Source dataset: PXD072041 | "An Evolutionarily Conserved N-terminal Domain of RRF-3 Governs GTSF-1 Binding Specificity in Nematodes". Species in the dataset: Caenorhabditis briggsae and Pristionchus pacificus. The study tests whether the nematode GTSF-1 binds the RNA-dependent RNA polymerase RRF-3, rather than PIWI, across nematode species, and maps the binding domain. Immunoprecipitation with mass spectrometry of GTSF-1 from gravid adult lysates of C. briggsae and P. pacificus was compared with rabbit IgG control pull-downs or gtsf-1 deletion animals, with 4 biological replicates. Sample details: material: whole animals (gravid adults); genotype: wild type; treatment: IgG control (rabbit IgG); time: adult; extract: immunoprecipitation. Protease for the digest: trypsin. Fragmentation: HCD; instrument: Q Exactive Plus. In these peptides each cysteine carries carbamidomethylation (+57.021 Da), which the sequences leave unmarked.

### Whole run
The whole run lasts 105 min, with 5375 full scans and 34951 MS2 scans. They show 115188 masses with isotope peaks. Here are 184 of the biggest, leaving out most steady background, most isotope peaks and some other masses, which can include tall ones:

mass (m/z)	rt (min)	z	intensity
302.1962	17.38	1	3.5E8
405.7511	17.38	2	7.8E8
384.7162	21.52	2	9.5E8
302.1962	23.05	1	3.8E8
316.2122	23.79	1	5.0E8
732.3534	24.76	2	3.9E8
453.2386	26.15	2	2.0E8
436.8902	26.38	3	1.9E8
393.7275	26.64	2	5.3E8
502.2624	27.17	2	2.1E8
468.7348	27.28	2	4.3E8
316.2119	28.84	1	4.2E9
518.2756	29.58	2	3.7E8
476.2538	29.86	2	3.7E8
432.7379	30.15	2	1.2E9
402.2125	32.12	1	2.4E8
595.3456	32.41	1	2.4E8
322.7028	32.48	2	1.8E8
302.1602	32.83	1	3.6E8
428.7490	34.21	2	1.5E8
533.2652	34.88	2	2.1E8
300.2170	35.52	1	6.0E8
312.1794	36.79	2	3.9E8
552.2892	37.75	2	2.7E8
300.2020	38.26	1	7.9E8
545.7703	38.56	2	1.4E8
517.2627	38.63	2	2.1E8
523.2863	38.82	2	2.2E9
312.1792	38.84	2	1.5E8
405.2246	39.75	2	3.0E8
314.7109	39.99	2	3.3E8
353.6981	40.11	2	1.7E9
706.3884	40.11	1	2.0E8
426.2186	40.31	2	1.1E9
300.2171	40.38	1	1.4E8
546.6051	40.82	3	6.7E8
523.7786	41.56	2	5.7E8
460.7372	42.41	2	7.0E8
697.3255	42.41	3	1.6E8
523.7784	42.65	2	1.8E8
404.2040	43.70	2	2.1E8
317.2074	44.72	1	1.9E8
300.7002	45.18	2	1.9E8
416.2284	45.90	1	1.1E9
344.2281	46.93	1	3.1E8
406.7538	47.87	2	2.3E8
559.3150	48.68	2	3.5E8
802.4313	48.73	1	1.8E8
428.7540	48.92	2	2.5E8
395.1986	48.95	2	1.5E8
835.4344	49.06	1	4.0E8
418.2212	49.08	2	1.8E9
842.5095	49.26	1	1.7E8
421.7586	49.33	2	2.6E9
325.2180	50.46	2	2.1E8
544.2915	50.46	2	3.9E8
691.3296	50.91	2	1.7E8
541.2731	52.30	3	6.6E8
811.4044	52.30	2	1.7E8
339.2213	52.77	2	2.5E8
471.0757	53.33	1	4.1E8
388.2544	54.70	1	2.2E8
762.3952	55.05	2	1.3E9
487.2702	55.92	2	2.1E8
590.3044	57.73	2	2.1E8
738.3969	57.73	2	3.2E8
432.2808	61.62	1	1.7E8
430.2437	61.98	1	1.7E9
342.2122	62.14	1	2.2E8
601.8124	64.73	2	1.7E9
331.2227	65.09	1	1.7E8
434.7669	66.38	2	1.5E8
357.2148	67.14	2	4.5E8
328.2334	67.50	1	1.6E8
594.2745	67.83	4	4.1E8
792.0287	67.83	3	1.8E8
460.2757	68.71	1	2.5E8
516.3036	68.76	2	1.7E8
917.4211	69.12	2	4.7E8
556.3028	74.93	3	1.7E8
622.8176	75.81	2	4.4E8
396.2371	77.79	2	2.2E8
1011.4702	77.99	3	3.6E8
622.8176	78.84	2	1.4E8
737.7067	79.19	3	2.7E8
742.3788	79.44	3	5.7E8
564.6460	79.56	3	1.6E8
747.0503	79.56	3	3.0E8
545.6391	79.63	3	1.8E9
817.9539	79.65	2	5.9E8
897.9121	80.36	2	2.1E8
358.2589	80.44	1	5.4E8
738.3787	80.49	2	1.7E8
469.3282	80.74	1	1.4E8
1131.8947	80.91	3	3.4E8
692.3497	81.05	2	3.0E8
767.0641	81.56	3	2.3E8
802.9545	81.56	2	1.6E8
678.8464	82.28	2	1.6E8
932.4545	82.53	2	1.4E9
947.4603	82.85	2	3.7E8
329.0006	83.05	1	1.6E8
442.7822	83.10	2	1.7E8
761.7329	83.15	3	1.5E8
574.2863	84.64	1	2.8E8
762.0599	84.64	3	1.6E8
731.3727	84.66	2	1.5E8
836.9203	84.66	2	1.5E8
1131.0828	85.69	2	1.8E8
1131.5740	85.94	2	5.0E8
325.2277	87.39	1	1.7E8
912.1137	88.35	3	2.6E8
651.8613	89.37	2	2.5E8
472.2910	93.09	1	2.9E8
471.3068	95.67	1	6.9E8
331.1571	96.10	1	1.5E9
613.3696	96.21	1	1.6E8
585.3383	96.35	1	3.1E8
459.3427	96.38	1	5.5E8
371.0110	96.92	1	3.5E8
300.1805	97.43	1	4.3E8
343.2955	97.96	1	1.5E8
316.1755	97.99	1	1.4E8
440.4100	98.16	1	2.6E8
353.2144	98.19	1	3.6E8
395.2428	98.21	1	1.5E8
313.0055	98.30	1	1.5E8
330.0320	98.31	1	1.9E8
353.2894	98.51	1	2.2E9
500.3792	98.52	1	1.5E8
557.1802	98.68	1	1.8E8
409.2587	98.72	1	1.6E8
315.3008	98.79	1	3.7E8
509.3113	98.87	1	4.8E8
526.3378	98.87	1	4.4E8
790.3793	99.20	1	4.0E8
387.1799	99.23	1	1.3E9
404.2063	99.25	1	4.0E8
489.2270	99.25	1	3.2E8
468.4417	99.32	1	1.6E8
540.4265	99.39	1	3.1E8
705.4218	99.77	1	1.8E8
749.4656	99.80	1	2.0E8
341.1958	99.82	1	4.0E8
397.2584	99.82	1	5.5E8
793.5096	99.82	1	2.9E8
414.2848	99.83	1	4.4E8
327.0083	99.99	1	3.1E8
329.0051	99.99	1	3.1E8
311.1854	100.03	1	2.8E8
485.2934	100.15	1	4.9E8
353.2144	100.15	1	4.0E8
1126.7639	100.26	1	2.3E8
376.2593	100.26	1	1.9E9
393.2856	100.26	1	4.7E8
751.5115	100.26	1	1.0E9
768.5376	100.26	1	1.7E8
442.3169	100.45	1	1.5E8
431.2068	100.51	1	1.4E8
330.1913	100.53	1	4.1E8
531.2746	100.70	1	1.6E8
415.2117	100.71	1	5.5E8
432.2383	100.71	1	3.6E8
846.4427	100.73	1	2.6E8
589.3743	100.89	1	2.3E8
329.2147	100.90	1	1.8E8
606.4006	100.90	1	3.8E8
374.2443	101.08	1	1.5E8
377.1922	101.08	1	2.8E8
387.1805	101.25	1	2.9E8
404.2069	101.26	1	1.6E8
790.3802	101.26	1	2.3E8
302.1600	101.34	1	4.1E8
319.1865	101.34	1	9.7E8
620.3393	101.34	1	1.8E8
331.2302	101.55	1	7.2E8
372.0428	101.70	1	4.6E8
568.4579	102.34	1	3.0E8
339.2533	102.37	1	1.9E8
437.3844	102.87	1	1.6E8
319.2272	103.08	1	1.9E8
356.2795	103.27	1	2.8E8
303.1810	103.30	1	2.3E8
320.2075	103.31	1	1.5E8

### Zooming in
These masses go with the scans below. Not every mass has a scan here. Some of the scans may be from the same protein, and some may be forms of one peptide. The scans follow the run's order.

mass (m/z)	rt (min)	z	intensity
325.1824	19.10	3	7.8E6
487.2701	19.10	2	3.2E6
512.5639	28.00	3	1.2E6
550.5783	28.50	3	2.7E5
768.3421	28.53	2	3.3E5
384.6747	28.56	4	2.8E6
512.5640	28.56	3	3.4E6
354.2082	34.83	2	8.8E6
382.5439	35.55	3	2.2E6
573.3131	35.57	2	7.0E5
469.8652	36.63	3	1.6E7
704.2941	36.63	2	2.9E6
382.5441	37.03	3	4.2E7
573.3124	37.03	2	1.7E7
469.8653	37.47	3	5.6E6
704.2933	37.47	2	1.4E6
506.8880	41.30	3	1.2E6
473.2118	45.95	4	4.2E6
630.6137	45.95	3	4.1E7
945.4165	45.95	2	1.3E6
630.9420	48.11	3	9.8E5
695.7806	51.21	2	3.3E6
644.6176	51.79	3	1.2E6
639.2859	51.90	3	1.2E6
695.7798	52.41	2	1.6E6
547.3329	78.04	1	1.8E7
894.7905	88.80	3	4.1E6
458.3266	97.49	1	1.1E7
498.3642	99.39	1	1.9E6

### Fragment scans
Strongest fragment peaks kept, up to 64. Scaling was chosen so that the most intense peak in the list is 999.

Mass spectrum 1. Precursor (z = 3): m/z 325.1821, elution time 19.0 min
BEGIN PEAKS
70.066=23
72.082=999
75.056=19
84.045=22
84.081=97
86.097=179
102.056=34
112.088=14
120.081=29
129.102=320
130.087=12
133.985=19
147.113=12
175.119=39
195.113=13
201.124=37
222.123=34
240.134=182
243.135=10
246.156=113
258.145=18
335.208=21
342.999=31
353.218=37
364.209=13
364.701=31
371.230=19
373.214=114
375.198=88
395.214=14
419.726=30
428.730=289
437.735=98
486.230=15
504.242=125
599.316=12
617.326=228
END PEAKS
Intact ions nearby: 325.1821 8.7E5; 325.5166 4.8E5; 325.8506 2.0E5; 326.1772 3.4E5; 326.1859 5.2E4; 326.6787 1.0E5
Likeliest peptide: VEKLEEAR
How sure: high
Alternative assignments: none in contention
Peaks accounted for:
  72.082 V immonium
  428.730 y(7)-H2O²⁺
  617.326 y(5)
  240.134 EK-H2O internal
  86.097 L/I immonium
  504.242 y(4)
  373.214 y(6)²⁺
  246.156 y(2)
  437.735 y(7)²⁺
  84.081 K-NH3 immonium
  375.198 y(3)
  175.119 y(1)
  201.124 a(2)
  353.218 EKL-H2O internal
  102.056 E immonium
  84.045 E-H2O immonium
  371.230 EKL internal
  258.145 EK internal
  486.230 y(4)-H2O
  112.088 R-NH3 immonium
  364.209 y(6)-H2O²⁺
  599.316 y(5)-H2O
  243.135 LE internal

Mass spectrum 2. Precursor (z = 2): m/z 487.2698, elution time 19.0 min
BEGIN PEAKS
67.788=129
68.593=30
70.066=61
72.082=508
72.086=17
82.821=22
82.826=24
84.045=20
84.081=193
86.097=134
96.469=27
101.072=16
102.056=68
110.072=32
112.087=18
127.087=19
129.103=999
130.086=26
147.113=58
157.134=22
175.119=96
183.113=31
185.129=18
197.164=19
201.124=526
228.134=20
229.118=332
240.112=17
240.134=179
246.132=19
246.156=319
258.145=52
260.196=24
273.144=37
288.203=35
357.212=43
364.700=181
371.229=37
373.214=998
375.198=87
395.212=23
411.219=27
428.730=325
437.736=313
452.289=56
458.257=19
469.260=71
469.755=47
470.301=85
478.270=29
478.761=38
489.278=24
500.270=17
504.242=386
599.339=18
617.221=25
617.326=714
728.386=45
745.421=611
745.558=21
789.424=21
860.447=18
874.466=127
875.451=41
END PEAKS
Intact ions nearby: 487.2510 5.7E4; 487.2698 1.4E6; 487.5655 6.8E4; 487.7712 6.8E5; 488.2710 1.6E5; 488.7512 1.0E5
Same neutral mass as scan 1, at another charge and at about the same time. The peaks in common include that scan's y(1), y(2), y(3), y(4), y(5), y(6)²⁺ and y(7)²⁺.
Likeliest peptide: VEKLEEAR
How sure: high
Alternative assignments: none in contention
Peaks accounted for:
  373.214 y(6)²⁺
  617.326 y(5)
  745.421 y(6)
  201.124 a(2)
  72.082 V immonium
  504.242 y(4)
  229.118 b(2)
  428.730 y(7)-H2O²⁺
  246.156 y(2)
  437.736 y(7)²⁺
  84.081 K-NH3 immonium
  364.700 b(6)²⁺
  240.134 EK-H2O internal
  86.097 L/I immonium
  874.466 y(7)
  175.119 y(1)
  375.198 y(3)
  470.301 b(4)
  102.056 E immonium
  452.289 b(4)-H2O
  258.145 EK internal
  728.386 b(6)
  357.212 b(3)
  478.761 p-NH3²⁺
  371.229 EKL internal
  478.270 p-H2O²⁺
  84.045 E-H2O immonium
  112.087 R-NH3 immonium
  599.339 b(5)
  500.270 EKLE internal

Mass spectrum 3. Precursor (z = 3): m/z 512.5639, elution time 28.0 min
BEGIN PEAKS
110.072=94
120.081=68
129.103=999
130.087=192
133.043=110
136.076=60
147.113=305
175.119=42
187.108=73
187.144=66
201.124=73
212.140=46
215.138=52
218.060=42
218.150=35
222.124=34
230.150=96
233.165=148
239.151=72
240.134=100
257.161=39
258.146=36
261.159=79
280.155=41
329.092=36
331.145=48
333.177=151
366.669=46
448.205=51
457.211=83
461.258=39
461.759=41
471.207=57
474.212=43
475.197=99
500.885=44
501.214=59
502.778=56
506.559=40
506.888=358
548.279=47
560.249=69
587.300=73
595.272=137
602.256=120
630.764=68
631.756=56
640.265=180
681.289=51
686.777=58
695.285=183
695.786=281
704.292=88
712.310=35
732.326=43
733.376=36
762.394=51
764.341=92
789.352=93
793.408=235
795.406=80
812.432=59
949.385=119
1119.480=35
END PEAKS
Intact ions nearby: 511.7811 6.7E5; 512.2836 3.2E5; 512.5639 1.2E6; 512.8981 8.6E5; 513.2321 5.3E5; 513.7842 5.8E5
Likeliest peptide: KQCGICGHFDGEK
How sure: low
Alternative assignments: KQCGLCGHFDGEK, low
Peaks accounted for (first sequence):
  129.103 y(1)-H2O
  506.888 p-NH3³⁺
  147.113 y(1)
  695.786 y(12)-NH3²⁺
  130.087 y(1)-NH3
  695.285 b(12)²⁺
  640.265 y(11)²⁺
  333.177 y(3)
  595.272 y(5)
  602.256 b(10)²⁺
  949.385 y(8)
  133.043 C(cam) immonium
  240.134 b(2)-NH3
  475.197 y(8)²⁺
  110.072 H immonium
  789.352 y(7)
  704.292 y(12)²⁺
  587.300 b(5)
  239.151 b(2)-H2O
  560.249 y(10)²⁺
  630.764 b(11)²⁺
  120.081 F immonium
  686.777 b(12)-NH3²⁺
  471.207 b(8)²⁺
  631.756 y(11)-NH3²⁺
  448.205 y(4)
  331.145 CGI internal
  366.669 y(6)²⁺
  474.212 b(4)
  732.326 y(6)
  218.060 CG internal
  506.559 p-H2O³⁺
  257.161 b(2)
  258.146 y(2)-H2O
  1119.480 y(10)

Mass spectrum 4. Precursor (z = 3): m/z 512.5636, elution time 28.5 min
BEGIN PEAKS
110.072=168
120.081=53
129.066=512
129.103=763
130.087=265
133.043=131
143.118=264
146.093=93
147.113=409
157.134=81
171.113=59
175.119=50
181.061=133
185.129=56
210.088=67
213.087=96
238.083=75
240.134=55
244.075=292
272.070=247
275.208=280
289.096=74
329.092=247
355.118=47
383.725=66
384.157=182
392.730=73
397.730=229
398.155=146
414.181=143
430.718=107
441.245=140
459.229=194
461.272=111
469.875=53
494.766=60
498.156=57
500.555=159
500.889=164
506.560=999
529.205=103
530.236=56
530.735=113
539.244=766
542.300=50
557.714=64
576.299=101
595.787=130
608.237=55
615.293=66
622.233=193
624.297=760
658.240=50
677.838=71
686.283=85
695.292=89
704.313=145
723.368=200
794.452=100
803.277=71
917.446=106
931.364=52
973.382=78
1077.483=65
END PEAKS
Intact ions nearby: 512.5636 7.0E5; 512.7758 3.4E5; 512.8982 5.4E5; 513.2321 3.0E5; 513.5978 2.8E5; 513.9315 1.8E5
Likeliest peptide: QCGLCGHFDGEKK
How sure: low
Alternative assignments: QCGICGHFDGEKK, low
Peaks accounted for (first sequence):
  506.560 p-H2O³⁺
  539.244 y(9)²⁺
  129.103 y(1)-H2O
  624.297 y(11)²⁺
  147.113 y(1)
  275.208 y(2)
  130.087 y(1)-NH3
  143.118 GL-CO internal
  329.092 b(3)-NH3
  272.070 b(2)-NH3
  723.368 y(6)
  459.229 y(8)²⁺
  622.233 b(11)-H2O²⁺
  110.072 H immonium
  398.155 b(7)-H2O²⁺
  704.313 y(12)²⁺
  133.043 C(cam) immonium
  595.787 y(10)²⁺
  530.735 y(9)-NH3²⁺
  461.272 y(4)
  430.718 y(7)²⁺
  917.446 y(8)
  529.205 b(9)-H2O²⁺
  576.299 y(5)
  695.292 b(12)²⁺
  686.283 b(12)-H2O²⁺
  289.096 b(2)
  615.293 y(11)-H2O²⁺
  1077.483 y(9)
  557.714 b(10)-H2O²⁺
  171.113 GL internal
  530.236 y(9)-H2O²⁺
  469.875 y(12)³⁺
  120.081 F immonium
  658.240 b(6)-H2O
  355.118 CGH internal

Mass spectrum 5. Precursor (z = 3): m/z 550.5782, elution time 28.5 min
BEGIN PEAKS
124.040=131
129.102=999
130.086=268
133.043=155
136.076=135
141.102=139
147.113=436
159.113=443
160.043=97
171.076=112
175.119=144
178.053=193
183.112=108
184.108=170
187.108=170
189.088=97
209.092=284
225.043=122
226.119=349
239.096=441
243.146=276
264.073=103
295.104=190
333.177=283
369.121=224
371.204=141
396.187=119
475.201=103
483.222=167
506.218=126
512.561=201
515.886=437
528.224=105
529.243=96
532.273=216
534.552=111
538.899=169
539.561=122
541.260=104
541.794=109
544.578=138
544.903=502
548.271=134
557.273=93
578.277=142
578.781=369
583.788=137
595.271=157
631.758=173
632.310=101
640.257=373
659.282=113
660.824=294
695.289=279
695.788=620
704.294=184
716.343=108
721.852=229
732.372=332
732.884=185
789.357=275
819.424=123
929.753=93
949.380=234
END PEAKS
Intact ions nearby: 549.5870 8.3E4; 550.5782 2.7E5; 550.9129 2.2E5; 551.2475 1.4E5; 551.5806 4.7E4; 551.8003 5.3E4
Likeliest peptide: NKQCGICGHFDGEK
How sure: high
Alternative assignments: none in contention
Peaks accounted for:
  129.102 y(1)-H2O
  695.788 y(12)-NH3²⁺
  544.903 p-NH3³⁺
  147.113 y(1)
  640.257 y(11)²⁺
  226.119 b(2)-NH3
  333.177 y(3)
  695.289 y(12)-H2O²⁺
  243.146 b(2)
  789.357 y(7)
  130.086 y(1)-NH3
  949.380 y(8)
  512.561 y(13)³⁺
  704.294 y(12)²⁺
  631.758 y(11)-NH3²⁺
  595.271 y(5)
  133.043 C(cam) immonium
  371.204 b(3)
  544.578 p-H2O³⁺
  659.282 b(11)²⁺
  528.224 b(9)²⁺
  475.201 y(8)²⁺

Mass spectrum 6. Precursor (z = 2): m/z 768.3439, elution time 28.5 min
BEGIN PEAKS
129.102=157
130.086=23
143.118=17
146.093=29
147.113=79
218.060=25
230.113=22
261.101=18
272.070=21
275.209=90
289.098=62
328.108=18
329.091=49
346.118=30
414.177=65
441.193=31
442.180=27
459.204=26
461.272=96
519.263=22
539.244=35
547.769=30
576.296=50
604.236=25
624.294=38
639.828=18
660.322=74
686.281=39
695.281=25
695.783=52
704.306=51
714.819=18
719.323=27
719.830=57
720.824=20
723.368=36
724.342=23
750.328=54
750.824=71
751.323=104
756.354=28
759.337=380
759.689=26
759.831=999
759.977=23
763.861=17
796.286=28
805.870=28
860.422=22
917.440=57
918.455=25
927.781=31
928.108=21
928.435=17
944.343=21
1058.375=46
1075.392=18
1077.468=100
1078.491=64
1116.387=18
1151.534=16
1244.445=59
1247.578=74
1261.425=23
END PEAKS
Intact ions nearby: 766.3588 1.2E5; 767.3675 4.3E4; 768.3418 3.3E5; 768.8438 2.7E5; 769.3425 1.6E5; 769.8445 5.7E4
Likeliest peptide: QCGLCGHFDGEKK
How sure: low
Alternative assignments: QCGICGHFDGEKK, low
Peaks accounted for (first sequence):
  759.831 p-NH3²⁺
  759.337 p-H2O²⁺
  129.102 y(1)-H2O
  1077.468 y(9)
  461.272 y(4)
  275.209 y(2)
  147.113 y(1)
  1247.578 y(11)
  289.098 b(2)
  1244.445 b(11)-NH3
  917.440 y(8)
  704.306 y(12)²⁺
  576.296 y(5)
  329.091 b(3)-NH3
  1058.375 b(9)-NH3
  686.281 b(12)-H2O²⁺
  624.294 y(11)²⁺
  723.368 y(6)
  539.244 y(9)²⁺
  441.193 b(4)-H2O
  346.118 b(3)
  796.286 b(7)-NH3
  442.180 b(4)-NH3
  459.204 b(4)
  695.281 b(12)²⁺
  218.060 CG internal
  130.086 y(1)-NH3
  860.422 y(7)
  272.070 b(2)-NH3
  1075.392 b(9)
  261.101 a(2)
  328.108 b(3)-H2O

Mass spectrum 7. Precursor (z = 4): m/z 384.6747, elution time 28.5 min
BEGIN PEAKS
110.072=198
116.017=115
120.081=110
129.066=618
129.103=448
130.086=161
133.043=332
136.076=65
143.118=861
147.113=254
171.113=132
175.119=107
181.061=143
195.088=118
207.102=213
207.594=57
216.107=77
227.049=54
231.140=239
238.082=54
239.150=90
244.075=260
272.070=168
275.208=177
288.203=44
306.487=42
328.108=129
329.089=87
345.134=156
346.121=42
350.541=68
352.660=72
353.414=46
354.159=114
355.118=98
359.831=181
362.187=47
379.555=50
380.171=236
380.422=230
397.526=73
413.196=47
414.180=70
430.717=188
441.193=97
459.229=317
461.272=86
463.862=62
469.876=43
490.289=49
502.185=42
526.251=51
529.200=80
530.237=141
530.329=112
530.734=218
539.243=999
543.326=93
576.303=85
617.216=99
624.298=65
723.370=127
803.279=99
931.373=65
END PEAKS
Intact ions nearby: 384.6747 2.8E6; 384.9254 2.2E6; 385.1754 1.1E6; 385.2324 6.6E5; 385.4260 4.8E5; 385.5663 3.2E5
Likeliest peptide: QCGLCGHFDGEKK
How sure: low
Alternative assignments: QCGICGHFDGEKK, low
Peaks accounted for (first sequence):
  539.243 y(9)²⁺
  143.118 GL-CO internal
  129.103 y(1)-H2O
  133.043 C(cam) immonium
  459.229 y(8)²⁺
  147.113 y(1)
  231.140 y(4)²⁺
  380.171 p-H2O⁴⁺
  380.422 p-NH3⁴⁺
  530.734 y(9)-NH3²⁺
  110.072 H immonium
  430.717 y(7)²⁺
  359.831 y(9)³⁺
  275.208 y(2)
  272.070 b(2)-NH3
  130.086 y(1)-NH3
  530.237 y(9)-H2O²⁺
  171.113 GL internal
  328.108 b(3)-H2O
  723.370 y(6)
  195.088 GH internal
  120.081 F immonium
  355.118 CGH internal
  441.193 b(4)-H2O
  329.089 b(3)-NH3
  461.272 y(4)
  576.303 y(5)
  529.200 b(9)-H2O²⁺
  397.526 y(10)³⁺
  352.660 y(12)⁴⁺
  624.298 y(11)²⁺
  463.862 b(12)³⁺
  362.187 y(6)²⁺
  469.876 y(12)³⁺
  306.487 y(8)³⁺
  346.121 b(3)
  502.185 CGHF internal

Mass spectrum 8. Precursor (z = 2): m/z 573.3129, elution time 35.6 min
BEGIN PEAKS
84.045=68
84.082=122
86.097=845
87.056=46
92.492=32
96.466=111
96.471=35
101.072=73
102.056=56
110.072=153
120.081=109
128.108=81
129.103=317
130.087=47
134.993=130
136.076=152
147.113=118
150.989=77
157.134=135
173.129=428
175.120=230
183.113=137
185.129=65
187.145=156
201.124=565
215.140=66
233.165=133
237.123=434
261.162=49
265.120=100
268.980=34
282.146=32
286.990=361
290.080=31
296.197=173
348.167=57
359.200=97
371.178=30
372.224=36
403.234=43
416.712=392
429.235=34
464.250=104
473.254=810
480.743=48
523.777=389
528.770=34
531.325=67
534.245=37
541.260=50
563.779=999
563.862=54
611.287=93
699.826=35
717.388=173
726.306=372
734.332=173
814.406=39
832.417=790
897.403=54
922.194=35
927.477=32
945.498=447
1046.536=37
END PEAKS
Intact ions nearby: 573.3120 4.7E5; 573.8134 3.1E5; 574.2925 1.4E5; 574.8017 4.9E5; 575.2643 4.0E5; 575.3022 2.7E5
Likeliest peptide: VTIDGEKVER
How sure: high
Alternative assignments: none in contention
Peaks accounted for:
  86.097 L/I immonium
  473.254 y(8)²⁺
  832.417 y(7)
  201.124 b(2)
  945.498 y(8)
  173.129 a(2)
  416.712 y(7)²⁺
  523.777 y(9)²⁺
  175.120 y(1)
  717.388 y(6)
  296.197 b(3)-H2O
  187.145 TI-CO internal
  183.113 b(2)-H2O
  84.082 K-NH3 immonium
  464.250 y(8)-H2O²⁺
  359.200 y(6)²⁺
  84.045 E-H2O immonium
  531.325 y(4)
  215.140 TI internal
  102.056 E immonium
  403.234 y(3)
  814.406 y(7)-H2O
  1046.536 y(9)
  429.235 b(4)

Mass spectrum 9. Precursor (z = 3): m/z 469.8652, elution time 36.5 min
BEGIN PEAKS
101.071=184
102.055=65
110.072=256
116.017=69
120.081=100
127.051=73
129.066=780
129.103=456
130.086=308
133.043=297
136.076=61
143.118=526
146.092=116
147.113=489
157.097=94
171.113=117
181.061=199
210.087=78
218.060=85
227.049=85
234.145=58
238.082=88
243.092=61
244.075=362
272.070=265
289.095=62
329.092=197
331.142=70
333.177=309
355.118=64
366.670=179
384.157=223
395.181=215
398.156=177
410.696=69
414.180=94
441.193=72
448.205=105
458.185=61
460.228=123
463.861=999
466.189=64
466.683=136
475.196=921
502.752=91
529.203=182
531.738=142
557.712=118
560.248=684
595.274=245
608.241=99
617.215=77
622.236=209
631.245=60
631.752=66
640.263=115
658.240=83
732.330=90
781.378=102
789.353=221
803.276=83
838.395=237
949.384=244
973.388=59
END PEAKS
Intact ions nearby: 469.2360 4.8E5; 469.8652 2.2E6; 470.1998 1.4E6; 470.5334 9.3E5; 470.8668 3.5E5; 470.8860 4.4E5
Likeliest peptide: QCGLCGHFDGEK
How sure: low
Alternative assignments: QCGICGHFDGEK, low
Peaks accounted for (first sequence):
  463.861 p-H2O³⁺
  475.196 y(8)²⁺
  560.248 y(10)²⁺
  143.118 GL-CO internal
  147.113 y(1)
  129.103 y(1)-H2O
  333.177 y(3)
  130.086 y(1)-NH3
  133.043 C(cam) immonium
  272.070 b(2)-NH3
  110.072 H immonium
  595.274 y(5)
  949.384 y(8)
  789.353 y(7)
  395.181 y(7)²⁺
  622.236 b(11)-H2O²⁺
  329.092 b(3)-NH3
  101.071 a(1)
  529.203 b(9)-H2O²⁺
  366.670 y(6)²⁺
  398.156 b(7)-H2O²⁺
  531.738 y(9)²⁺
  466.683 y(8)-NH3²⁺
  557.712 b(10)-H2O²⁺
  171.113 GL internal
  640.263 y(11)²⁺
  448.205 y(4)
  120.081 F immonium
  732.330 y(6)
  218.060 CG internal
  658.240 b(6)-H2O
  441.193 b(4)-H2O
  331.142 CGL internal
  631.752 y(11)-NH3²⁺
  102.055 E immonium
  466.189 y(8)-H2O²⁺
  355.118 CGH internal
  289.095 b(2)
  631.245 b(11)²⁺

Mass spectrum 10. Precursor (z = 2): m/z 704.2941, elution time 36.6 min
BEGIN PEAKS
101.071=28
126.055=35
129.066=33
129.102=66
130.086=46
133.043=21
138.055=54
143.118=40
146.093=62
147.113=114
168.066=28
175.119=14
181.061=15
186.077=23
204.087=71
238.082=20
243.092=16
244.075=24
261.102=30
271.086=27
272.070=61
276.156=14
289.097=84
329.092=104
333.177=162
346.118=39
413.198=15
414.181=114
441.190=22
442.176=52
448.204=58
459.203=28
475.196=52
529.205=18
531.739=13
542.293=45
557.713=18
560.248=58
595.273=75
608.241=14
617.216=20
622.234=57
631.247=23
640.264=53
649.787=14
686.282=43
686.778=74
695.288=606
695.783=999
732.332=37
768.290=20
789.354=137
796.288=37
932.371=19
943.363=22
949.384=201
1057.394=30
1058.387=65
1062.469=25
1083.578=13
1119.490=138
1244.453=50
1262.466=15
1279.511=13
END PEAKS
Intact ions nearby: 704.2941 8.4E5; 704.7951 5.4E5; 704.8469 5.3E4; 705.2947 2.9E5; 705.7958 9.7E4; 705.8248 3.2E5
Likeliest peptide: QCGLCGHFDGEK
How sure: low
Alternative assignments: QCGICGHFDGEK, low
Peaks accounted for (first sequence):
  695.783 p-NH3²⁺
  695.288 p-H2O²⁺
  949.384 y(8)
  333.177 y(3)
  1119.490 y(10)
  789.354 y(7)
  147.113 y(1)
  329.092 b(3)-NH3
  289.097 b(2)
  595.273 y(5)
  129.102 y(1)-H2O
  1058.387 b(9)-NH3
  272.070 b(2)-NH3
  448.204 y(4)
  560.248 y(10)²⁺
  622.234 b(11)-H2O²⁺
  640.264 y(11)²⁺
  475.196 y(8)²⁺
  442.176 b(4)-NH3
  1244.453 b(11)-NH3
  130.086 y(1)-NH3
  346.118 b(3)
  796.288 b(7)-NH3
  732.332 y(6)
  1057.394 b(9)-H2O
  261.102 a(2)
  101.071 a(1)
  459.203 b(4)
  271.086 b(2)-H2O
  1062.469 y(9)
  631.247 b(11)²⁺
  943.363 b(8)-NH3
  441.190 b(4)-H2O
  133.043 C(cam) immonium
  529.205 b(9)-H2O²⁺
  557.713 b(10)-H2O²⁺
  276.156 y(2)
  1279.511 y(11)
  531.739 y(9)²⁺

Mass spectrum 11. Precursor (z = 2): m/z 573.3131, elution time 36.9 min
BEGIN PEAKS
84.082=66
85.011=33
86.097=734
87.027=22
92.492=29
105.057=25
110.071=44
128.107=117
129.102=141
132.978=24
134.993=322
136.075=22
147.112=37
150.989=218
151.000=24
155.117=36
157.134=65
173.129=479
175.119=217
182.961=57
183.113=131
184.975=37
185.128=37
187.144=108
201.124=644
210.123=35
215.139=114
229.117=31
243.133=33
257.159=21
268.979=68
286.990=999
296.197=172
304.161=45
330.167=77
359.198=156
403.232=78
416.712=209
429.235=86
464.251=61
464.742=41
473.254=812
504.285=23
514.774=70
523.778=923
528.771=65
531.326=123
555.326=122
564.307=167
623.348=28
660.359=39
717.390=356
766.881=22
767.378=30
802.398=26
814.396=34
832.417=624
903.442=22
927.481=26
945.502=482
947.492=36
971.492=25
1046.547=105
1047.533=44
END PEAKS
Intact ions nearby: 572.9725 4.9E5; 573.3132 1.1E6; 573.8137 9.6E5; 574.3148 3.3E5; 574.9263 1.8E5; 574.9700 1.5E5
Same precursor as scan 8. Shared peaks include that scan's y(6), y(6)²⁺, y(7), y(7)²⁺, y(8), y(8)²⁺, y(9) and y(9)²⁺.
Likeliest peptide: VTIDGEKVER
How sure: high
Alternative assignments: none in contention
Peaks accounted for:
  523.778 y(9)²⁺
  473.254 y(8)²⁺
  86.097 L/I immonium
  201.124 b(2)
  832.417 y(7)
  945.502 y(8)
  173.129 a(2)
  717.390 y(6)
  175.119 y(1)
  416.712 y(7)²⁺
  296.197 b(3)-H2O
  564.307 p-H2O²⁺
  359.198 y(6)²⁺
  183.113 b(2)-H2O
  531.326 y(4)
  215.139 TI internal
  187.144 TI-CO internal
  1046.547 y(9)
  429.235 b(4)
  403.232 y(3)
  330.167 TID internal
  514.774 y(9)-H2O²⁺
  84.082 K-NH3 immonium
  464.251 y(8)-H2O²⁺
  304.161 y(2)
  464.742 y(8)-NH3²⁺
  229.117 ID internal
  927.481 y(8)-H2O

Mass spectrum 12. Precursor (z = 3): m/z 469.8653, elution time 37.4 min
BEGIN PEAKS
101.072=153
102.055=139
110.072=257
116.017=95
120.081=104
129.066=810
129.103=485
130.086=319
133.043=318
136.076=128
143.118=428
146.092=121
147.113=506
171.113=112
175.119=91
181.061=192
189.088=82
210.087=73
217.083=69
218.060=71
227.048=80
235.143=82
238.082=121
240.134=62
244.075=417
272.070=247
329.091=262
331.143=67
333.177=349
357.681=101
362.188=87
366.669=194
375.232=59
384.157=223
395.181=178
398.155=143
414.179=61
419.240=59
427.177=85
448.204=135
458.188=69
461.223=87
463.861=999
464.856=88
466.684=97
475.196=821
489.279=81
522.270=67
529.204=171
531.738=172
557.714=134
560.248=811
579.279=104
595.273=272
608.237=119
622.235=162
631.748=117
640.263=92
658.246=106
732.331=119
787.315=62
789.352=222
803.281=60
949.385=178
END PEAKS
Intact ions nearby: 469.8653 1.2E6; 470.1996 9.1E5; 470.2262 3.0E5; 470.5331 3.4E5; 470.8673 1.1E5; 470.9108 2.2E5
Likeliest peptide: QCGLCGHFDGEK
How sure: low
Alternative assignments: QCGICGHFDGEK, low
Peaks accounted for (first sequence):
  463.861 p-H2O³⁺
  475.196 y(8)²⁺
  560.248 y(10)²⁺
  147.113 y(1)
  129.103 y(1)-H2O
  143.118 GL-CO internal
  333.177 y(3)
  130.086 y(1)-NH3
  133.043 C(cam) immonium
  595.273 y(5)
  329.091 b(3)-NH3
  110.072 H immonium
  272.070 b(2)-NH3
  789.352 y(7)
  366.669 y(6)²⁺
  949.385 y(8)
  395.181 y(7)²⁺
  531.738 y(9)²⁺
  529.204 b(9)-H2O²⁺
  622.235 b(11)-H2O²⁺
  101.072 a(1)
  398.155 b(7)-H2O²⁺
  102.055 E immonium
  448.204 y(4)
  557.714 b(10)-H2O²⁺
  732.331 y(6)
  631.748 y(11)-NH3²⁺
  171.113 GL internal
  658.246 b(6)-H2O
  120.081 F immonium
  466.684 y(8)-NH3²⁺
  640.263 y(11)²⁺
  427.177 y(11)³⁺
  218.060 CG internal
  331.143 CGL internal

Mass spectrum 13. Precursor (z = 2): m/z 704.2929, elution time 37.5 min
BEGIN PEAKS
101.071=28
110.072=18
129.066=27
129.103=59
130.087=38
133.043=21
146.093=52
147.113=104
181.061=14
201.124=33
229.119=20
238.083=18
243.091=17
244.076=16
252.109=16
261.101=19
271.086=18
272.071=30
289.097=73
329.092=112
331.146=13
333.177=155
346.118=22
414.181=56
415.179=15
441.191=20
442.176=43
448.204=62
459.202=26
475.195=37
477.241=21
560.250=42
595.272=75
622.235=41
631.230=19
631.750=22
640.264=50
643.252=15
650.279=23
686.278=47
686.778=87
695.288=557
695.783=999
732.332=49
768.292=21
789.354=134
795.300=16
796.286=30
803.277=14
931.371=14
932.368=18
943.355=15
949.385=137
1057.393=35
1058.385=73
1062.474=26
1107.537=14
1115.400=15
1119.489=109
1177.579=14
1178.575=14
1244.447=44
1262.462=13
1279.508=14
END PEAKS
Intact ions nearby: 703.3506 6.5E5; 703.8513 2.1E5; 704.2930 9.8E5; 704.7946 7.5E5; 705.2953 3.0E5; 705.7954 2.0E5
Likeliest peptide: QCGLCGHFDGEK
How sure: low
Alternative assignments: QCGICGHFDGEK, low
Peaks accounted for (first sequence):
  695.783 p-NH3²⁺
  695.288 p-H2O²⁺
  333.177 y(3)
  949.385 y(8)
  789.354 y(7)
  329.092 b(3)-NH3
  1119.489 y(10)
  147.113 y(1)
  595.272 y(5)
  1058.385 b(9)-NH3
  289.097 b(2)
  448.204 y(4)
  129.103 y(1)-H2O
  640.264 y(11)²⁺
  732.332 y(6)
  1244.447 b(11)-NH3
  442.176 b(4)-NH3
  560.250 y(10)²⁺
  622.235 b(11)-H2O²⁺
  130.087 y(1)-NH3
  475.195 y(8)²⁺
  1057.393 b(9)-H2O
  272.071 b(2)-NH3
  796.286 b(7)-NH3
  101.071 a(1)
  1062.474 y(9)
  459.202 b(4)
  346.118 b(3)
  631.750 y(11)-NH3²⁺
  133.043 C(cam) immonium
  441.191 b(4)-H2O
  261.101 a(2)
  271.086 b(2)-H2O
  110.072 H immonium
  795.300 b(7)-H2O
  943.355 b(8)-NH3
  1115.400 b(10)-NH3
  931.371 y(8)-H2O
  331.146 CGL internal

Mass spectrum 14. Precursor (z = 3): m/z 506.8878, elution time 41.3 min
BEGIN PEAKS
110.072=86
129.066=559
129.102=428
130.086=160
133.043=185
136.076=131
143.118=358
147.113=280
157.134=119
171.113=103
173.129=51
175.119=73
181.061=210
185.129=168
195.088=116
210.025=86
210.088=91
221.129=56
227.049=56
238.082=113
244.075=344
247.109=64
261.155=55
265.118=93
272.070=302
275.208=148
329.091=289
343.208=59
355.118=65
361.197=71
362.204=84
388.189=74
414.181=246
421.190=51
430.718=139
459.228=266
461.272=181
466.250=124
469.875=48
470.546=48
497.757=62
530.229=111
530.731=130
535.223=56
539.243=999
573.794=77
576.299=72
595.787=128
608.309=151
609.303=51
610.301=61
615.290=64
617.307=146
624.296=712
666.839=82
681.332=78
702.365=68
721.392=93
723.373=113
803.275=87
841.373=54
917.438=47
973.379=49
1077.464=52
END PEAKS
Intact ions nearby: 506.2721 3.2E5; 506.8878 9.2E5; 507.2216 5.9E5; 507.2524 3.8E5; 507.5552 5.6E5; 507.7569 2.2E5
Likeliest peptide: [-17.0265]-QCGLCGHFDGEKK
How sure: low
Alternative assignments: [-17.0265]-QCGICGHFDGEKK, low
Peaks accounted for (first sequence):
  539.243 y(9)²⁺
  624.296 y(11)²⁺
  129.102 y(1)-H2O
  143.118 GL-CO internal
  244.075 a(2)
  272.070 b(2)
  329.091 b(3)
  147.113 y(1)
  459.228 y(8)²⁺
  133.043 C(cam) immonium
  461.272 y(4)
  130.086 y(1)-NH3
  275.208 y(2)
  430.718 y(7)²⁺
  530.731 y(9)-NH3²⁺
  595.787 y(10)²⁺
  195.088 GH internal
  723.373 y(6)
  171.113 GL internal
  110.072 H immonium
  576.299 y(5)
  355.118 CGH internal
  615.290 y(11)-H2O²⁺
  469.875 y(12)³⁺

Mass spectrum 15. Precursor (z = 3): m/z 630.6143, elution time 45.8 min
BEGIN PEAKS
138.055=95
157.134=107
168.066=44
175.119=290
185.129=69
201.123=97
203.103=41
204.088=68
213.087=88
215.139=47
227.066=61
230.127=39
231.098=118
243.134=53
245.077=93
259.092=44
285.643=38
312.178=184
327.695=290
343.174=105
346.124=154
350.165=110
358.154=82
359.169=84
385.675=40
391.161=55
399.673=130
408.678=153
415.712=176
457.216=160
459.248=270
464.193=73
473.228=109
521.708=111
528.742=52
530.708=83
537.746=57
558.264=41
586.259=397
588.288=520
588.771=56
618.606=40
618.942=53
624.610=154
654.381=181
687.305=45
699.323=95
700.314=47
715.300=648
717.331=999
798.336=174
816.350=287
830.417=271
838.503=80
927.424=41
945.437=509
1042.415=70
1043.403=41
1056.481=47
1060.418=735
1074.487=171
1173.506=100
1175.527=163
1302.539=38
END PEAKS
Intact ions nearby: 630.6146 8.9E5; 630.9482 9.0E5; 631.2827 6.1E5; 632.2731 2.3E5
Likeliest peptide: RADNEETEDIEEFHR
How sure: high
Alternative assignments: none in contention
Peaks accounted for:
  717.331 y(5)
  1060.418 b(9)
  715.300 b(6)
  588.288 y(4)
  945.437 y(7)
  586.259 b(5)
  175.119 y(1)
  816.350 b(7)
  830.417 y(6)
  459.248 y(3)
  312.178 y(2)
  415.712 y(6)²⁺
  798.336 b(7)-H2O
  1074.487 y(8)
  1175.527 y(9)
  457.216 b(4)
  346.124 TED internal
  624.610 p-H2O³⁺
  408.678 b(7)²⁺
  399.673 b(7)-H2O²⁺
  231.098 ET internal
  521.708 b(9)-H2O²⁺
  350.165 y(5)-H2O²⁺
  473.228 y(7)²⁺
  343.174 b(3)
  1173.506 b(10)
  699.323 y(5)-H2O
  245.077 ED internal
  213.087 ET-H2O internal
  359.169 y(5)²⁺
  530.708 b(9)²⁺
  358.154 b(6)²⁺
  464.193 b(8)-H2O²⁺
  1042.415 b(9)-H2O
  227.066 ED-H2O internal
  537.746 y(8)²⁺
  243.134 IE internal
  528.742 y(8)-H2O²⁺
  1056.481 y(8)-H2O
  215.139 IE-CO internal
  687.305 a(6)
  259.092 EE internal
  558.264 a(5)
  927.424 y(7)-H2O
  203.103 ET-CO internal
  230.127 y(3)²⁺
  1302.539 b(11)
  285.643 y(4)-H2O²⁺

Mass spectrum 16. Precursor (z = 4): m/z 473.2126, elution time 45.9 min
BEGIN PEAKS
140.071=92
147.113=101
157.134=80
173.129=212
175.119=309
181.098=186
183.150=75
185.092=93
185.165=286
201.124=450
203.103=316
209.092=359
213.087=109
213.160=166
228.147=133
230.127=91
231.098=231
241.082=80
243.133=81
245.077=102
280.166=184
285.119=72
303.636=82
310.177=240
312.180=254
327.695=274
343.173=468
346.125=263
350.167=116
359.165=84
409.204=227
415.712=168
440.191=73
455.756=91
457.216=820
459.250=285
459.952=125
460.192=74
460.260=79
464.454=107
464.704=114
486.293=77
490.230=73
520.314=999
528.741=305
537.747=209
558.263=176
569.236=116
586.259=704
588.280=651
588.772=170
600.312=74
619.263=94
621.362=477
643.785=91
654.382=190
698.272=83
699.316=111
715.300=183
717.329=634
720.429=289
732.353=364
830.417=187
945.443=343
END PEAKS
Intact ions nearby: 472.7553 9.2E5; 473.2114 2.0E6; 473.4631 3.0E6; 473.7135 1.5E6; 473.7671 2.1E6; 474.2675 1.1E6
The same neutral mass as scan 15, in a different charge state and at about the same time. The peaks in common include scan 15's y(2), y(3), y(3)²⁺, y(5), y(6), y(6)²⁺, y(7) and y(8)²⁺.
Likeliest peptide: RADNEETEDIEEFHR
How sure: high
Alternative assignments: none in contention
Peaks accounted for:
  457.216 b(4)
  586.259 b(5)
  717.329 y(5)
  343.173 b(3)
  945.443 y(7)
  203.103 ET-CO internal
  175.119 y(1)
  528.741 y(8)-H2O²⁺
  459.250 y(3)
  346.125 TED internal
  312.180 y(2)
  231.098 ET internal
  537.747 y(8)²⁺
  830.417 y(6)
  715.300 b(6)
  558.263 a(5)
  415.712 y(6)²⁺
  228.147 b(2)
  350.167 y(5)-H2O²⁺
  569.236 b(5)-NH3
  699.316 y(5)-H2O
  213.087 ET-H2O internal
  245.077 ED internal
  643.785 y(10)-H2O²⁺
  230.127 y(3)²⁺
  698.272 b(6)-NH3
  243.133 IE internal
  440.191 b(4)-NH3
  285.119 b(5)-NH3²⁺

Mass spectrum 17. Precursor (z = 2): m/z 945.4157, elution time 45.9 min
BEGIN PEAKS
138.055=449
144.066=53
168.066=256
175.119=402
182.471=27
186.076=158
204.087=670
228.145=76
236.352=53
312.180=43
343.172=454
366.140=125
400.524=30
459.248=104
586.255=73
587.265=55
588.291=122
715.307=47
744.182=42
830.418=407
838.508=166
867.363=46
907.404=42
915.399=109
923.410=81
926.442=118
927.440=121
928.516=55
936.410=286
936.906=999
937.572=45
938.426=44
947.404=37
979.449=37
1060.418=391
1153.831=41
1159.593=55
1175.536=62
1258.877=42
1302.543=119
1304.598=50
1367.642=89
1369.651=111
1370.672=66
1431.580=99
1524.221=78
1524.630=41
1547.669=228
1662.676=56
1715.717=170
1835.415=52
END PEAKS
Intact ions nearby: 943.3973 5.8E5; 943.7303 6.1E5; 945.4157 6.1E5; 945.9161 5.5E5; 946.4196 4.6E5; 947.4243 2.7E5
Same neutral mass as scan 15, at another charge and at about the same time. The peaks in common include scan 15's b(9), b(11), y(1), y(2), y(3), y(4), y(6) and y(9).
Likeliest peptide: RADNEETEDIEEFHR
How sure: high
Alternative assignments: none in contention
Peaks accounted for:
  936.906 p-NH3²⁺
  343.172 b(3)
  830.418 y(6)
  175.119 y(1)
  1060.418 b(9)
  936.410 p-H2O²⁺
  1547.669 y(12)
  1715.717 b(14)
  588.291 y(4)
  927.440 y(7)-H2O
  1302.543 b(11)
  459.248 y(3)
  1431.580 b(12)
  228.145 b(2)
  586.255 b(5)
  1175.536 y(9)
  1662.676 y(13)
  587.265 b(10)²⁺
  1304.598 y(10)
  715.307 b(6)
  867.363 y(14)²⁺
  312.180 y(2)

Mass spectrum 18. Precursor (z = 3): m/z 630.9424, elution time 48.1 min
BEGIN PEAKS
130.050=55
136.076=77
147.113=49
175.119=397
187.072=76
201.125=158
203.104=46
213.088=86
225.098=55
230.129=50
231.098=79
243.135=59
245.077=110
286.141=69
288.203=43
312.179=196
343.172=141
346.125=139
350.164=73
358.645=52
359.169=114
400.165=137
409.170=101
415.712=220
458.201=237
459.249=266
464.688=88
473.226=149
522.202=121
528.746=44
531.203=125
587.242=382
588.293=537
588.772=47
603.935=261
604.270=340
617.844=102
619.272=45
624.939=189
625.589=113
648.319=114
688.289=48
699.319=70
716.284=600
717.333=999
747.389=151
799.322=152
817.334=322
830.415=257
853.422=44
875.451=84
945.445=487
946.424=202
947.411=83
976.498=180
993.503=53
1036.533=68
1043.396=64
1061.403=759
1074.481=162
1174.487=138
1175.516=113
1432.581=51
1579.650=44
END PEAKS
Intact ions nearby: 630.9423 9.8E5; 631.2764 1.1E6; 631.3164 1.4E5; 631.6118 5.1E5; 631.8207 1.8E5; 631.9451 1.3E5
Relative to scan 16, the neutral mass is about 0.98 Da heavier. Recurring here: that scan's y(1), y(2), y(3), y(3)²⁺, y(5), y(6), y(6)²⁺ and y(7). Moved by the same mass: scan 16's b(4) to 458.201, b(5) to 587.242, b(6) to 716.284.
Likeliest peptide: RADN[+0.9840]EETEDIEEFHR
How sure: high
Alternative assignments: none in contention
Peaks accounted for:
  717.333 y(5)
  1061.403 b(9)
  716.284 b(6)
  588.293 y(4)
  945.445 y(7)
  175.119 y(1)
  587.242 b(5)
  817.334 b(7)
  459.249 y(3)
  830.415 y(6)
  458.201 b(4)
  415.712 y(6)²⁺
  312.179 y(2)
  624.939 p-H2O³⁺
  1074.481 y(8)
  799.322 b(7)-H2O
  473.226 y(7)²⁺
  343.172 b(3)
  346.125 TED internal
  1174.487 b(10)
  400.165 b(7)-H2O²⁺
  531.203 b(9)²⁺
  522.202 b(9)-H2O²⁺
  359.169 y(5)²⁺
  1175.516 y(9)
  245.077 N[+0.9840]E internal
  409.170 b(7)²⁺
  464.688 b(8)-H2O²⁺
  213.088 ET-H2O internal
  231.098 ET internal
  187.072 AD internal
  350.164 y(5)-H2O²⁺
  699.319 y(5)-H2O
  1043.396 b(9)-H2O
  243.135 IE internal
  358.645 b(6)²⁺
  1432.581 b(12)
  230.129 y(3)²⁺
  688.289 a(6)
  203.104 ET-CO internal
  1579.650 b(13)
  528.746 y(8)-H2O²⁺

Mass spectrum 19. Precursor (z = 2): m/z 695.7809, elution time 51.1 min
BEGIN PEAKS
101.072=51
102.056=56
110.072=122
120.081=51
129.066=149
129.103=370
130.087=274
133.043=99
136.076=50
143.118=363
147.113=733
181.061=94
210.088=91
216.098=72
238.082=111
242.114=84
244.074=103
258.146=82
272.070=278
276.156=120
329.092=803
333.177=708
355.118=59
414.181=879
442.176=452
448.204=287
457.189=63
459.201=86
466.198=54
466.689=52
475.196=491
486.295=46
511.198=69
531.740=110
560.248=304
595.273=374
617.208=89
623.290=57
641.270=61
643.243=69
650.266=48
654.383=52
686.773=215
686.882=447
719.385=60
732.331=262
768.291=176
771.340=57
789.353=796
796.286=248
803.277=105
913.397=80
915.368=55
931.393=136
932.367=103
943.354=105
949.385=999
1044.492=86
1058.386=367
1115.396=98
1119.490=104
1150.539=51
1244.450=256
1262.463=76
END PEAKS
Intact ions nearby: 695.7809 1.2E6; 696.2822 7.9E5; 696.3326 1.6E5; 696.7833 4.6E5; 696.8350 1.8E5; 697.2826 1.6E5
Likeliest peptide: [-17.0265]-QCGLCGHFDGEK
How sure: low
Alternative assignments: [-17.0265]-QCGICGHFDGEK, low
Peaks accounted for (first sequence):
  949.385 y(8)
  414.181 a(4)
  329.092 b(3)
  789.353 y(7)
  147.113 y(1)
  333.177 y(3)
  475.196 y(8)²⁺
  442.176 b(4)
  595.273 y(5)
  129.103 y(1)-H2O
  1058.386 b(9)
  560.248 y(10)²⁺
  448.204 y(4)
  272.070 b(2)
  130.087 y(1)-NH3
  732.331 y(6)
  1244.450 b(11)
  796.286 b(7)
  686.773 p-H2O²⁺
  768.291 a(7)
  110.072 H immonium
  276.156 y(2)
  531.740 y(9)²⁺
  943.354 b(8)
  1119.490 y(10)
  244.074 a(2)
  133.043 C(cam) immonium
  1115.396 b(10)
  258.146 y(2)-H2O
  355.118 CGH internal
  771.340 y(7)-H2O
  102.056 E immonium
  120.081 F immonium
  101.072 Q immonium

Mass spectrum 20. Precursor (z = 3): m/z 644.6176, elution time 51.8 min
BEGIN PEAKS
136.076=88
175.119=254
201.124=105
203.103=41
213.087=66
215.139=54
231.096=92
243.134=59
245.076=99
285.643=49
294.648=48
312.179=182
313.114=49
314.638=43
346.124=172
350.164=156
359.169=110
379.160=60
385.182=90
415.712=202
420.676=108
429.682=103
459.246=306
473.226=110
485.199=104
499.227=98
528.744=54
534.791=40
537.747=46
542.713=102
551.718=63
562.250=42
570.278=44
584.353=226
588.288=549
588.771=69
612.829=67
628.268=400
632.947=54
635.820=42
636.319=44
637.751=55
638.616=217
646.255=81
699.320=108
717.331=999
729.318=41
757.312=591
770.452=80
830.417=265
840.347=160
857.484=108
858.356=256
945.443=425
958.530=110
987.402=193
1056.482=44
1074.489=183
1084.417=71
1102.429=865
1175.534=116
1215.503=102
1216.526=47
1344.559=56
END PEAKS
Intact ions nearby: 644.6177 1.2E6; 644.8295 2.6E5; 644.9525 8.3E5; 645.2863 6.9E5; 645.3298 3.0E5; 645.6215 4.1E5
Relative to scan 16, this peptide measures about 42.01 Da heavier. The peaks in common include that scan's y(1), y(2), y(3), y(5), y(6), y(6)²⁺, y(7) and y(8)²⁺. Shifted by that mass: that scan's b(3) to 385.182, b(4) to 499.227, b(5) to 628.268, b(6) to 757.312.
Likeliest peptide: [+42.0106]-RADNEETEDIEEFHR
How sure: medium
Alternative assignments: none in contention
Peaks accounted for:
  717.331 y(5)
  1102.429 b(9)
  757.312 b(6)
  588.288 y(4)
  945.443 y(7)
  628.268 b(5)
  459.246 y(3)
  830.417 y(6)
  858.356 b(7)
  175.119 y(1)
  638.616 p-H2O³⁺
  415.712 y(6)²⁺
  987.402 b(8)
  1074.489 y(8)
  312.179 y(2)
  346.124 TED internal
  840.347 b(7)-H2O
  350.164 y(5)-H2O²⁺
  1175.534 y(9)
  359.169 y(5)²⁺
  473.226 y(7)²⁺
  699.320 y(5)-H2O
  420.676 b(7)-H2O²⁺
  485.199 b(8)-H2O²⁺
  429.682 b(7)²⁺
  1215.503 b(10)
  542.713 b(9)-H2O²⁺
  245.076 ED internal
  499.227 b(4)
  231.096 ET internal
  385.182 b(3)
  1084.417 b(9)-H2O
  213.087 ET-H2O internal
  551.718 b(9)²⁺
  379.160 b(6)²⁺
  243.134 IE internal
  1344.559 b(11)
  528.744 y(8)-H2O²⁺
  215.139 IE-CO internal
  285.643 y(4)-H2O²⁺
  294.648 y(4)²⁺
  537.747 y(8)²⁺
  570.278 y(4)-H2O
  1056.482 y(8)-H2O
  314.638 b(5)²⁺
  203.103 ET-CO internal
  729.318 a(6)

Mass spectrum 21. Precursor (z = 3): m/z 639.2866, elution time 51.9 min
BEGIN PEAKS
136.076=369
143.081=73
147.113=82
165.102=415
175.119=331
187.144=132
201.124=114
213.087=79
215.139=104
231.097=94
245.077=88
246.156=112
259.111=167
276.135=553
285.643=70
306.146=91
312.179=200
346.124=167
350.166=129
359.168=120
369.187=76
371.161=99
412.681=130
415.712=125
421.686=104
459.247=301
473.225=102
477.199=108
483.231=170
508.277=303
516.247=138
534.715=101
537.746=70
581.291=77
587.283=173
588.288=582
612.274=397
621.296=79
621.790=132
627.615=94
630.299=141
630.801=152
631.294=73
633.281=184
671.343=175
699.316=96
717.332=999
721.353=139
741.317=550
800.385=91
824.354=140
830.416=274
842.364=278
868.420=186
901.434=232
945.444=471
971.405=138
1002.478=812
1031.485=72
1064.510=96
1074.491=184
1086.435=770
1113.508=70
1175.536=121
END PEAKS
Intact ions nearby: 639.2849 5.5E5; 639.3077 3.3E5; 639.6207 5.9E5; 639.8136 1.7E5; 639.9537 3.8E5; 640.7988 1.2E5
Against scan 16, this peptide measures about 26.02 Da heavier. Recurring here: scan 16's y(1), y(2), y(3), y(5), y(6), y(6)²⁺, y(7) and y(8)²⁺. Moved by the same mass: that scan's b(3) to 369.187, b(4) to 483.231, b(5) to 612.274, b(6) to 741.317.
Likeliest peptide: [+26.0157]-RADNEETEDIEEFHR
How sure: medium
Alternative assignments: none in contention
Peaks accounted for:
  717.332 y(5)
  1086.435 b(9)
  588.288 y(4)
  741.317 b(6)
  945.444 y(7)
  612.274 b(5)
  175.119 y(1)
  459.247 y(3)
  842.364 b(7)
  830.416 y(6)
  312.179 y(2)
  1074.491 y(8)
  633.281 p-H2O³⁺
  483.231 b(4)
  346.124 TED internal
  824.354 b(7)-H2O
  971.405 b(8)
  412.681 b(7)-H2O²⁺
  350.166 y(5)-H2O²⁺
  415.712 y(6)²⁺
  1175.536 y(9)
  359.168 y(5)²⁺
  477.199 b(8)-H2O²⁺
  421.686 b(7)²⁺
  473.225 y(7)²⁺
  534.715 b(9)-H2O²⁺
  371.161 b(6)²⁺
  699.316 y(5)-H2O
  231.097 ET internal
  245.077 ED internal
  213.087 ET-H2O internal
  369.187 b(3)
  285.643 y(4)-H2O²⁺
  537.746 y(8)²⁺

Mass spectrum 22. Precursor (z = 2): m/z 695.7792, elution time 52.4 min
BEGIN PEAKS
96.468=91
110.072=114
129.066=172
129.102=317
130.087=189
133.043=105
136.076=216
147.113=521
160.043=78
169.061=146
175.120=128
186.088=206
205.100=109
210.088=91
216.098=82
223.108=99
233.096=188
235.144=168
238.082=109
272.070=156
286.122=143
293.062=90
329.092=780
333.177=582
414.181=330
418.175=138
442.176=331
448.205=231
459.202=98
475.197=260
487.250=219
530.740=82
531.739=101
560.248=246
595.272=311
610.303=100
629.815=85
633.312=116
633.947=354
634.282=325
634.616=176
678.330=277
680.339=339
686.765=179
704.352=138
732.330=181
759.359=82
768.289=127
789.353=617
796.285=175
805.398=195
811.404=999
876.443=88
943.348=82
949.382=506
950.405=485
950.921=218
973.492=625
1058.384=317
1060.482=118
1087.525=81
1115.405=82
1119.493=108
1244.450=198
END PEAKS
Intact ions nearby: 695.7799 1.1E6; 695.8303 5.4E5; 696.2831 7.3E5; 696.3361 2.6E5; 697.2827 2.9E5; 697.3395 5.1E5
Likeliest peptide: [-17.0265]-QCGLCGHFDGEK
How sure: low
Alternative assignments: [-17.0265]-QCGICGHFDGEK, low
Peaks accounted for (first sequence):
  329.092 b(3)
  789.353 y(7)
  333.177 y(3)
  147.113 y(1)
  949.382 y(8)
  442.176 b(4)
  414.181 a(4)
  1058.384 b(9)
  129.102 y(1)-H2O
  595.272 y(5)
  475.197 y(8)²⁺
  560.248 y(10)²⁺
  448.205 y(4)
  1244.450 b(11)
  130.087 y(1)-NH3
  732.330 y(6)
  796.285 b(7)
  272.070 b(2)
  768.289 a(7)
  110.072 H immonium
  1119.493 y(10)
  133.043 C(cam) immonium
  531.739 y(9)²⁺
  943.348 b(8)
  1115.405 b(10)
Another precursor seems to contribute: MTANPATAACNLR [z=2] - y(1) 175.120, b(2) 233.096, b(4) 418.175, y(5) 633.312, y(6) 704.352, y(7) 805.398, y(9) 973.492

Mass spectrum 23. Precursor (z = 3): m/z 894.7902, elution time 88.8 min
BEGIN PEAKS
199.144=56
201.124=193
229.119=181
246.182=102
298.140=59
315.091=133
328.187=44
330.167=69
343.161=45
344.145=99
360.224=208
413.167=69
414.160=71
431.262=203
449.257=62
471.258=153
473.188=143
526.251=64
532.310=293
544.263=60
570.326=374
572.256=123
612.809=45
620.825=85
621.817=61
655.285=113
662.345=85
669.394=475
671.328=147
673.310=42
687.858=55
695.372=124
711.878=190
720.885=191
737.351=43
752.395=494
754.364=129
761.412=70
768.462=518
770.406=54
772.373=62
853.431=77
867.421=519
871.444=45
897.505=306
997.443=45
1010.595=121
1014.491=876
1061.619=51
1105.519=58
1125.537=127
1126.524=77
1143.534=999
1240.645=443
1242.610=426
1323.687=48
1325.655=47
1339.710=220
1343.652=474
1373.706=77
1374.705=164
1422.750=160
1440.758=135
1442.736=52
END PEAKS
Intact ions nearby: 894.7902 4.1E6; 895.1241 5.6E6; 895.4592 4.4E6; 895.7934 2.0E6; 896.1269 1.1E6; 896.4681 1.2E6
Likeliest peptide: KNEVVVVELDDVTVEFDGYTANVK
How sure: high
Alternative assignments: none in contention
Peaks accounted for:
  1143.534 y(10)
  1014.491 y(9)
  867.421 y(8)
  768.462 b(7)
  752.395 y(7)
  669.394 b(6)
  1343.652 y(12)
  1240.645 b(11)
  1242.610 y(11)
  570.326 b(5)
  897.505 b(8)
  532.310 y(5)
  1339.710 b(12)
  360.224 y(3)
  431.262 y(4)
  201.124 VT internal
  720.885 b(13)²⁺
  711.878 b(13)-H2O²⁺
  229.119 EV internal
  1422.750 b(13)-H2O
  471.258 b(4)
  473.188 ELDD internal
  1440.758 b(13)
  695.372 y(6)
  1010.595 b(9)
  246.182 y(2)
  344.145 LDD internal
  620.825 b(11)²⁺
  761.412 b(14)-H2O²⁺
  330.167 TVE internal
  449.257 b(8)²⁺
  199.144 VV internal
  343.161 NEV internal
  328.187 EVV internal

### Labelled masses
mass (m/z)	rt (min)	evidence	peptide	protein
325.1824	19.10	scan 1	VEKLEEAR	Vit-6 (A0A2A6BXK3)
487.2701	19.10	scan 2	VEKLEEAR	Vit-6 (A0A2A6BXK3)
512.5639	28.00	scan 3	KQCGICGHFDGEK (I or L uncertain)	Vit-6 (A0A2A6BXK3)
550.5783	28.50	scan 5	NKQCGICGHFDGEK	Vit-6 (A0A2A6BXK3)
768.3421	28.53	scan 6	QCGLCGHFDGEKK (I or L uncertain)	Vit-6 (A0A2A6BXK3)
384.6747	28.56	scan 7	QCGLCGHFDGEKK (I or L uncertain)	Vit-6 (A0A2A6BXK3)
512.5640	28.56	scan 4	QCGLCGHFDGEKK (I or L uncertain)	Vit-6 (A0A2A6BXK3)
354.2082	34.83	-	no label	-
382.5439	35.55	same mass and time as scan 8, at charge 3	VTIDGEKVER	Vit-6 (A0A2A6BXK3)
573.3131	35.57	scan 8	VTIDGEKVER	Vit-6 (A0A2A6BXK3)
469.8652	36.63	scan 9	QCGLCGHFDGEK (I or L uncertain)	Vit-6 (A0A2A6BXK3)
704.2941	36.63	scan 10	QCGLCGHFDGEK (I or L uncertain)	Vit-6 (A0A2A6BXK3)
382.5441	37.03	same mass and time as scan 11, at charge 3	VTIDGEKVER	Vit-6 (A0A2A6BXK3)
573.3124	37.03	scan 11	VTIDGEKVER	Vit-6 (A0A2A6BXK3)
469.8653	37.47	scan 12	QCGLCGHFDGEK (I or L uncertain)	Vit-6 (A0A2A6BXK3)
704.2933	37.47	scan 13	QCGLCGHFDGEK (I or L uncertain)	Vit-6 (A0A2A6BXK3)
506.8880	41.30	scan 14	[-17.0265]-QCGLCGHFDGEKK (I or L uncertain)	Vit-6 (A0A2A6BXK3)
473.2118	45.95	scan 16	RADNEETEDIEEFHR	Vit-6 (A0A2A6BXK3)
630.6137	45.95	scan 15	RADNEETEDIEEFHR	Vit-6 (A0A2A6BXK3)
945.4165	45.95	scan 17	RADNEETEDIEEFHR	Vit-6 (A0A2A6BXK3)
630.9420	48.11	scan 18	RADN[+0.9840]EETEDIEEFHR	Vit-6 (A0A2A6BXK3)
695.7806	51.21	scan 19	[-17.0265]-QCGLCGHFDGEK (I or L uncertain)	Vit-6 (A0A2A6BXK3)
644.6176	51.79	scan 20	[+42.0106]-RADNEETEDIEEFHR (uncertain)	Vit-6 (A0A2A6BXK3), if the peptide is right
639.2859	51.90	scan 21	[+26.0157]-RADNEETEDIEEFHR (uncertain)	Vit-6 (A0A2A6BXK3), if the peptide is right
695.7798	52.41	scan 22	[-17.0265]-QCGLCGHFDGEK (I or L uncertain)	Vit-6 (A0A2A6BXK3)
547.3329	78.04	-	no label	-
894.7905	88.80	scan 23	KNEVVVVELDDVTVEFDGYTANVK	Vit-6 (A0A2A6BXK3)
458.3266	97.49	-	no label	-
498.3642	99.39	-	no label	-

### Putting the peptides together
- Scans 1, 2, 3, 4, 5, 6, 7, 8, 9, 10, 11, 12, 13, 14, 15, 16, 17, 18, 19, 22 and 23: 8 peptides of Vit-6 (WBGene00278499, A0A2A6BXK3, Pristionchus pacificus). These scans cover residues 1484-1501, 1505-1528, 1535-1549 and 1554-1568 of its 1720 residues. Scans 20 and 21 may belong here too.